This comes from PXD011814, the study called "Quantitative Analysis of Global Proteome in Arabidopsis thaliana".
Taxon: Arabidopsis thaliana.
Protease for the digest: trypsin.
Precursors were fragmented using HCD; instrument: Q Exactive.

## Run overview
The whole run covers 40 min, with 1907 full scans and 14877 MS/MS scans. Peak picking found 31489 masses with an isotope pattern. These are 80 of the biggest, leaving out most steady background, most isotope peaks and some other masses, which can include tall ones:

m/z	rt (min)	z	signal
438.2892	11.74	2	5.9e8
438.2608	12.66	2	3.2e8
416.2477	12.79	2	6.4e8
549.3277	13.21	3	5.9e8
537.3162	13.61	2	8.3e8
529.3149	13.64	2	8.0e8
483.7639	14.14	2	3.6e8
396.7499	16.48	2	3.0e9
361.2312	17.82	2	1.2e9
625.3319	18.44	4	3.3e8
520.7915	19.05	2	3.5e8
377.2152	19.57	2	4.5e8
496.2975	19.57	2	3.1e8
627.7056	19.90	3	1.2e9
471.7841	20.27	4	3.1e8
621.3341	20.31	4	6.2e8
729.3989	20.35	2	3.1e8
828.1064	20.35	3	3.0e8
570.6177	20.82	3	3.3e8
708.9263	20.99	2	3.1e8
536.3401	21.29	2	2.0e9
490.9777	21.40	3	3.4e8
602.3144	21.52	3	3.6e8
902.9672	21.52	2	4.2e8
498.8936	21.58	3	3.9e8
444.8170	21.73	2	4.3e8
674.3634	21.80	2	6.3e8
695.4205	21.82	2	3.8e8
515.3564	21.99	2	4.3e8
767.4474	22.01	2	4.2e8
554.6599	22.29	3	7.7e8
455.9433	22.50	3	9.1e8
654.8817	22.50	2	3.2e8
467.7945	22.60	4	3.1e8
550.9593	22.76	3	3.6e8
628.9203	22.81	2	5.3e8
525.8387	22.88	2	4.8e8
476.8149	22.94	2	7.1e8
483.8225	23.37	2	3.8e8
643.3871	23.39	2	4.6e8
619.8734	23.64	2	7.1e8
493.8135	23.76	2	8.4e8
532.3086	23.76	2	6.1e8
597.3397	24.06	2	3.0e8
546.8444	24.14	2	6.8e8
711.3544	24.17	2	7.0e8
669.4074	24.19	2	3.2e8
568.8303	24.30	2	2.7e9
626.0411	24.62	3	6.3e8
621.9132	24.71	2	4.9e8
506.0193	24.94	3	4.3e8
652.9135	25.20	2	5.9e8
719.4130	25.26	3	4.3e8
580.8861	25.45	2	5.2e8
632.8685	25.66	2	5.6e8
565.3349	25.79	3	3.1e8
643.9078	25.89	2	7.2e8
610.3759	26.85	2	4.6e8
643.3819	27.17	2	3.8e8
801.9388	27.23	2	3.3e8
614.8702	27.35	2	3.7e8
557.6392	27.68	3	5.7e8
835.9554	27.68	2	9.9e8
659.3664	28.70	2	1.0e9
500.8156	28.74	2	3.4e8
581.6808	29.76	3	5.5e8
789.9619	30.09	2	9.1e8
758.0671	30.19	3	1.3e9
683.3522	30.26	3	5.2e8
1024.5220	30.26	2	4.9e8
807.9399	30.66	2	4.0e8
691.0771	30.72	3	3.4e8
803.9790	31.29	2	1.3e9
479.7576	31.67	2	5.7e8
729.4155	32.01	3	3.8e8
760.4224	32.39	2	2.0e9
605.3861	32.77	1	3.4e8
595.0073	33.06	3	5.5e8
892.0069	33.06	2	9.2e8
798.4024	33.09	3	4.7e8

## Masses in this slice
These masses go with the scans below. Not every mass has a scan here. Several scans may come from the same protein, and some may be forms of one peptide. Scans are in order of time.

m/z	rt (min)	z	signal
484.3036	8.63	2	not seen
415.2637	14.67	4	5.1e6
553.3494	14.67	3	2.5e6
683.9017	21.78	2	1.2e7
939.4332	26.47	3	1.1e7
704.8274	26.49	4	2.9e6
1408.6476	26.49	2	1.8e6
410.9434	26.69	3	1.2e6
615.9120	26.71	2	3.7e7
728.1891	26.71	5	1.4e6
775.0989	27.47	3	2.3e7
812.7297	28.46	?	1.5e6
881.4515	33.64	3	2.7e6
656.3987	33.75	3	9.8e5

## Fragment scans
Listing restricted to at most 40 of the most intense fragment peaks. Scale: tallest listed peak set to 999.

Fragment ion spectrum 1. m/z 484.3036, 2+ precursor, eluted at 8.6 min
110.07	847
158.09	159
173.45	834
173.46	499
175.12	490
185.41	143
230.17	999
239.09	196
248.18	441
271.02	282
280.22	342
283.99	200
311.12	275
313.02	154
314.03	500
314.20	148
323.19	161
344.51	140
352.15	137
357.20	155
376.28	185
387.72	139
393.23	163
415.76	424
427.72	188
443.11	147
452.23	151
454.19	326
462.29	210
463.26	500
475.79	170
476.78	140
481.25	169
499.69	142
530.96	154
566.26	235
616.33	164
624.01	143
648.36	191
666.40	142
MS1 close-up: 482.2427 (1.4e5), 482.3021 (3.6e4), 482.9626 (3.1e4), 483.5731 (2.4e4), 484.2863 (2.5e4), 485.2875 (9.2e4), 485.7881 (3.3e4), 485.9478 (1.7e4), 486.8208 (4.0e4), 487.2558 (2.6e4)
Annotated peaks: no assignments
Possible peptides: not identified

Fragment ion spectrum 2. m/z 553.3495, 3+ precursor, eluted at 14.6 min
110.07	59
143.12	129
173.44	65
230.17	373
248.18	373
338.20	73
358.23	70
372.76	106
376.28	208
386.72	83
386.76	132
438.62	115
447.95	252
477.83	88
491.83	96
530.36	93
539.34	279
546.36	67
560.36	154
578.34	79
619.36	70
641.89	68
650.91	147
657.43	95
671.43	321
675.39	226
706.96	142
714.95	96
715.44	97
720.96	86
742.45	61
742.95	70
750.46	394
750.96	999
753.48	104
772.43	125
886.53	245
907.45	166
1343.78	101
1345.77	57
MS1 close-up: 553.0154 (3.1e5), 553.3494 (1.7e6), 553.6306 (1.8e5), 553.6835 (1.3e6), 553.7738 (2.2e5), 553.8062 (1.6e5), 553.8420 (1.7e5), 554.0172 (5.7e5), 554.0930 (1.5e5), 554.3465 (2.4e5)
Annotated peaks:
imm H	110.07
whole tag	230.17
b1	358.23
y1	376.28
b3²⁺	386.76
b5²⁺	491.83
y2	539.34
b6²⁺	560.36
b7²⁺	641.89
y7²⁺	650.91
y5	886.53
Possible peptides:
#1 [+229.1629]-QGK[+229.1629]PLHYK[+229.1629] (confidence 0.98)

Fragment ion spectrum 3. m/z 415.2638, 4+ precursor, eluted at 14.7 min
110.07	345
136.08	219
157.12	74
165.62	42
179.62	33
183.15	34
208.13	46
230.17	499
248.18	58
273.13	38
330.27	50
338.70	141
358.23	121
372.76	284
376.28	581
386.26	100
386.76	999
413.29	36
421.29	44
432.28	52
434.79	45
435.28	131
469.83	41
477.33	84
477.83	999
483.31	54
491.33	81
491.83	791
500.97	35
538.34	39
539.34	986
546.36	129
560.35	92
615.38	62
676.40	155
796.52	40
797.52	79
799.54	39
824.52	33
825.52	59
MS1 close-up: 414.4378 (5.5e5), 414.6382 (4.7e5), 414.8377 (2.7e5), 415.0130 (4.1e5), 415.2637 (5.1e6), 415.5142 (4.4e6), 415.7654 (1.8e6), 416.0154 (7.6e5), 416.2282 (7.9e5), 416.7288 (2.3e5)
Same neutral mass as scan 2, at another charge and at about the same time. The peaks in common include that scan's b1, b3²⁺, b5²⁺, b6²⁺, y1 and y2.
Annotated peaks:
imm H	110.07
imm Y	136.08
whole tag	230.17
y3²⁺	338.70
b1	358.23
y1	376.28
b3²⁺	386.76
b4²⁺	435.28
b5-NH3²⁺	483.31
b5²⁺	491.83
y2	539.34
b6²⁺	560.35
y3	676.40
Possible peptides:
#1 [+229.1629]-QGK[+229.1629]PLHYK[+229.1629] (confidence 0.99)

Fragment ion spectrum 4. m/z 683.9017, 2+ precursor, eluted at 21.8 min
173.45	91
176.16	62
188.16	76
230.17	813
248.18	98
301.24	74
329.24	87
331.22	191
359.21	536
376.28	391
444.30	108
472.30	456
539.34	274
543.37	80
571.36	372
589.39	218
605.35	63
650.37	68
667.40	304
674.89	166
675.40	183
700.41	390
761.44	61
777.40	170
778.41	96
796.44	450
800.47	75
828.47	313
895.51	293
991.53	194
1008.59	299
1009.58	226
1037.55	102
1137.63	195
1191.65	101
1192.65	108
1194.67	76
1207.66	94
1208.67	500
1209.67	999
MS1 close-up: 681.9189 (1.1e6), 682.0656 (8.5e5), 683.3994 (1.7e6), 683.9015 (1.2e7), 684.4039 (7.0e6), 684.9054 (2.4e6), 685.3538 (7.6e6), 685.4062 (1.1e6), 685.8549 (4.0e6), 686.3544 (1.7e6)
Annotated peaks:
whole tag	230.17
a1	331.22
b1	359.21
y1	376.28
a2	444.30
b2	472.30
y2	539.34
a3	543.37
b3	571.36
y3-NH3	650.37
y3	667.40
prec-H2O²⁺	674.89
prec-H2O²⁺ iso1	675.40
b4	700.41
y4	796.44
a5	800.47
b5	828.47
y5	895.51
b6	991.53
y6	1008.59
Possible peptides:
#1 [+229.1629]-ELVEQYK[+229.1629] (confidence 0.99)

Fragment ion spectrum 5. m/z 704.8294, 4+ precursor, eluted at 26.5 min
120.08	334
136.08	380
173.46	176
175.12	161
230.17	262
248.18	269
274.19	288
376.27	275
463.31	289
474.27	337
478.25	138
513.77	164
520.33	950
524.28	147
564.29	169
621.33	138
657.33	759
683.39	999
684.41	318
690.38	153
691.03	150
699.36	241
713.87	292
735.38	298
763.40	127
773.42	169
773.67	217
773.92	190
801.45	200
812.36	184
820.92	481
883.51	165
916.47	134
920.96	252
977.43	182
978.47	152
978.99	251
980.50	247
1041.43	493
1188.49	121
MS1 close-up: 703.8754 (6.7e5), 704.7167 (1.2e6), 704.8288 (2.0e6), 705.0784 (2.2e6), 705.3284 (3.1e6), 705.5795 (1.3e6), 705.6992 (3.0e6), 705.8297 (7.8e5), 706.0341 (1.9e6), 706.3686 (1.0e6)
Annotated peaks:
imm F	120.08
imm Y	136.08
whole tag	230.17
y1	376.27
y2	463.31
y3	520.33
b2	524.28
y4	683.39
b4	812.36
y6	883.51
b7-CH4SO	977.43
b7	1041.43
b8	1188.49
Possible peptides:
#1 [+229.1629]-FM[+15.9949]C[+57.0215]QGGDFTAGN[+0.9840]GTGGESIYGSK[+229.1629] (confidence 0.80)
#2 [+229.1629]-FM[+15.9949]C[+57.0215]QGGDFTAGNGTGGESIYGSK[+229.1629] via the M+1 peak (confidence 0.10)
The extra dalton could be deamidation or an isotope peak.

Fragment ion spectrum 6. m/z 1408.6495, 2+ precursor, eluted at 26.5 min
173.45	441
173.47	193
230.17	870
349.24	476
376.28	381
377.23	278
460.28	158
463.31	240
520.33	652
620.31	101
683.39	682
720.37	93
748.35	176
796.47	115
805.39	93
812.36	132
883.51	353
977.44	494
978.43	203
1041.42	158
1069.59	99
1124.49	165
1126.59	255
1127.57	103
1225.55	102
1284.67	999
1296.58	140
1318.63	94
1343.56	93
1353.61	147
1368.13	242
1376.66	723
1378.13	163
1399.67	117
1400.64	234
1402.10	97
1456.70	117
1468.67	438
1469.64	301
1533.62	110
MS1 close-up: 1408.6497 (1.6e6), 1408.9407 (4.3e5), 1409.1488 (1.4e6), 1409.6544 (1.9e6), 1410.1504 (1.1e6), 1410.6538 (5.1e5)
Annotated peaks:
whole tag	230.17
a1	349.24
y1	376.28
b1	377.23
b2-CH4SO	460.28
y2	463.31
y3	520.33
y4	683.39
y5	796.47
b5-CH4SO	805.39
b4	812.36
y6	883.51
b7-CH4SO	977.44
b7	1041.42
y8	1069.59
y9	1126.59
b9-CH4SO	1225.55
y11	1284.67
b10-CH4SO	1296.58
b10-NH3	1343.56
b11-CH4SO	1353.61
y12	1399.67
y13	1456.70
Possible peptides:
#1 [+229.1629]-FM[+15.9949]C[+57.0215]QGGDFTAGN[+0.9840]GTGGESIYGSK[+229.1629] (confidence 0.98)

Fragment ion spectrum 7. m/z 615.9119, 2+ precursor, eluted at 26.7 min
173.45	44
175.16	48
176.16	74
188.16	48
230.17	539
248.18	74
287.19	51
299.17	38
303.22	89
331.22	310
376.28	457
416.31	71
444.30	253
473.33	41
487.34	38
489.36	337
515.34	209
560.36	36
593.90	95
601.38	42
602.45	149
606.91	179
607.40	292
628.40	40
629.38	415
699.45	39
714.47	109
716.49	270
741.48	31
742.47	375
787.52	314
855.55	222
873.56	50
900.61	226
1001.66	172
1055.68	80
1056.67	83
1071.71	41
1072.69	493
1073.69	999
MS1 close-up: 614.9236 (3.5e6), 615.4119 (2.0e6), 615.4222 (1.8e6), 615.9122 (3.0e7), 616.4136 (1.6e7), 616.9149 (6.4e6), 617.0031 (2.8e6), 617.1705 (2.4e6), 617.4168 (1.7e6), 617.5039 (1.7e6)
Annotated peaks:
whole tag	230.17
internal-LAN	299.17
a1	303.22
b1	331.22
y1	376.28
a2	416.31
b2	444.30
a3	487.34
y2	489.36
b3	515.34
a4	601.38
y3	602.45
prec-H2O²⁺	606.91
prec-NH3²⁺	607.40
b4	629.38
y4-NH3	699.45
a5	714.47
y4	716.49
b5	742.47
y5	787.52
b6	855.55
y6	900.61
Possible peptides:
#1 [+229.1629]-TLANIIK[+229.1629] (confidence 0.95)

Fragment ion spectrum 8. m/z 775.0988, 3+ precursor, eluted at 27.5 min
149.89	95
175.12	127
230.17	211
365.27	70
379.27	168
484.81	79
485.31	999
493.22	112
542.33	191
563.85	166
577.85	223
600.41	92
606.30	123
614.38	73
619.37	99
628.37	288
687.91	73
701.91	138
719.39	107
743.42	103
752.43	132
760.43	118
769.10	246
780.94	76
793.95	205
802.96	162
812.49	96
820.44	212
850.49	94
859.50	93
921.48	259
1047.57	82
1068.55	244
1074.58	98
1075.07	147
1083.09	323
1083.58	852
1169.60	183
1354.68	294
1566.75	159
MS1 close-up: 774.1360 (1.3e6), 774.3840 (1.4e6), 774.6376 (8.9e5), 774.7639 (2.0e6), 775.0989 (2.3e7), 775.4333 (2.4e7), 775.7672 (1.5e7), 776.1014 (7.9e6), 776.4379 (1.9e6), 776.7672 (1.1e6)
Annotated peaks:
y1	175.12
whole tag	230.17
b3²⁺	379.27
b5²⁺	485.31
y4	493.22
b6²⁺	542.33
b7²⁺	577.85
y5	606.30
b8-H2O²⁺	619.37
b8²⁺	628.37
b9²⁺	701.91
y6	719.39
b10-H2O²⁺	743.42
b10²⁺	752.43
prec-H2O³⁺	769.10
b11-H2O²⁺	793.95
b11²⁺	802.96
y7	820.44
b12-H2O²⁺	850.49
b12²⁺	859.50
y8	921.48
y9	1068.55
y10	1169.60
y12	1354.68
y14	1566.75
Possible peptides:
#1 [+229.1629]-GIK[+229.1629]PDNATFTTIISC[+57.0215]AR (confidence 0.99)

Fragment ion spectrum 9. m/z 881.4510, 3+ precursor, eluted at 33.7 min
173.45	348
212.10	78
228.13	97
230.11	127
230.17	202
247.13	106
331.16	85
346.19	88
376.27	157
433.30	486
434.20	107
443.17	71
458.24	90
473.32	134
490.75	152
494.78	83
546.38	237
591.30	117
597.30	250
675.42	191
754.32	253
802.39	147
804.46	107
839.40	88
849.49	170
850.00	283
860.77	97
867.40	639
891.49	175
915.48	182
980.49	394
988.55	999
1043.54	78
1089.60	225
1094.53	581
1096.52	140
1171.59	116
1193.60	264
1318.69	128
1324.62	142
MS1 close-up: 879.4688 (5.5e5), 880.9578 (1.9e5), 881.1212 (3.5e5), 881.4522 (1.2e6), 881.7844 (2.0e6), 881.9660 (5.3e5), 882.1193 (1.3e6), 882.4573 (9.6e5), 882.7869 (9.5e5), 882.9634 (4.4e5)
Annotated peaks:
internal-TQ-H2O	212.10
internal-LN	228.13
internal-TQ	230.11
whole tag	230.17
internal-TQT	331.16
y1	376.27
y2	433.30
internal-LNVM	458.24
y7²⁺	494.78
y3	546.38
y4	675.42
b4	754.32
y5	804.46
a5	839.40
b5	867.40
y6	891.49
b6	980.49
y7	988.55
y8	1089.60
b7	1094.53
b8	1193.60
y10	1318.69
b9	1324.62
Possible peptides:
#1 [+229.1629]-FC[+57.0215]GC[+57.0215]LLNVMTQTPSEEIGK[+229.1629] (confidence 0.99)

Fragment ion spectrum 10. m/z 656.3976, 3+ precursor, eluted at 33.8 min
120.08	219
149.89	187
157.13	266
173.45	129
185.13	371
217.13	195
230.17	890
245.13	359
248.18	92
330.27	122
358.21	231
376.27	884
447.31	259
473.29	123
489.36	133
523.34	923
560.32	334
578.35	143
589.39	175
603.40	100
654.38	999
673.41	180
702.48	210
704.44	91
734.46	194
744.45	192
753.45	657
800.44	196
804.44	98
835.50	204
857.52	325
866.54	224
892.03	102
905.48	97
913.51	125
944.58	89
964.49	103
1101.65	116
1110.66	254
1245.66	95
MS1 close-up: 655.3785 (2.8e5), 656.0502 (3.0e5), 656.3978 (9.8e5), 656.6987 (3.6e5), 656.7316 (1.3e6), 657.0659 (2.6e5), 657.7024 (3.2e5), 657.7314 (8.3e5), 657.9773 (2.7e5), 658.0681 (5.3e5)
Annotated peaks:
imm F	120.08
a2	157.13
b2	185.13
internal-PF-CO	217.13
whole tag	230.17
internal-PF	245.13
internal-PFL	358.21
y1	376.27
internal-DK[+229.1629]	473.29
y2	523.34
internal-SDK[+229.1629]	560.32
y3	654.38
internal-LSDK[+229.1629]	673.41
y8²⁺	734.46
y4	753.45
y10²⁺	835.50
b6	857.52
y5	866.54
y11²⁺	892.03
b8	1101.65
y7	1110.66
Possible peptides:
#1 LALSDK[+229.1629]PFLVMFK[+229.1629] (confidence 0.99)

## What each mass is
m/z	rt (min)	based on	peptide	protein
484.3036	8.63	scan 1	unlabelled	-
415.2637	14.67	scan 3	[+229.1629]-QGK[+229.1629]PLHYK[+229.1629]	CYP19-1
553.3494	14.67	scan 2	[+229.1629]-QGK[+229.1629]PLHYK[+229.1629]	CYP19-1
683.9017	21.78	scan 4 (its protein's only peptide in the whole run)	[+229.1629]-ELVEQYK[+229.1629]	PPDK (rests on one peptide)
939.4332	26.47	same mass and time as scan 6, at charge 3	[+229.1629]-FM[+15.9949]C[+57.0215]QGGDFTAGN[+0.9840]GTGGESIYGSK[+229.1629]	CYP19-1 (or a close relative)
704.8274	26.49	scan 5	[+229.1629]-FM[+15.9949]C[+57.0215]QGGDFTAGN[+0.9840]GTGGESIYGSK[+229.1629] (uncertain)	CYP19-1 (or a close relative)
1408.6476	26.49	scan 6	[+229.1629]-FM[+15.9949]C[+57.0215]QGGDFTAGN[+0.9840]GTGGESIYGSK[+229.1629]	CYP19-1 (or a close relative)
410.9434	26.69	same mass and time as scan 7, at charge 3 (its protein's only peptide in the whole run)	[+229.1629]-TLANIIK[+229.1629]	At5g46580 (rests on one peptide)
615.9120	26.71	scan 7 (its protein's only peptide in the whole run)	[+229.1629]-TLANIIK[+229.1629]	At5g46580 (rests on one peptide)
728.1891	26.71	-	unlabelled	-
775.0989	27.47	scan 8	[+229.1629]-GIK[+229.1629]PDNATFTTIISC[+57.0215]AR	P67
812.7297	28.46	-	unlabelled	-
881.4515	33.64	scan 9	[+229.1629]-FC[+57.0215]GC[+57.0215]LLNVMTQTPSEEIGK[+229.1629]	P67
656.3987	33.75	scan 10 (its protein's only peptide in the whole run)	LALSDK[+229.1629]PFLVMFK[+229.1629]	KTI4 (rests on one peptide)

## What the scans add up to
- Scans 2, 3, 5 and 6: 2 peptides of Peptidyl-prolyl cis-trans isomerase CYP19-1 (CYP19-1, Q38900). These scans cover residues 50-57 and 68-90 of its 173 residues. 1 of the peptides could also come from a close relative.
- Scans 8 and 9: 2 peptides of Pentatricopeptide repeat-containing protein At4g16390, chloroplastic (P67, Q8GWE0). These scans cover residues 205-221 and 493-511 of its 702 residues.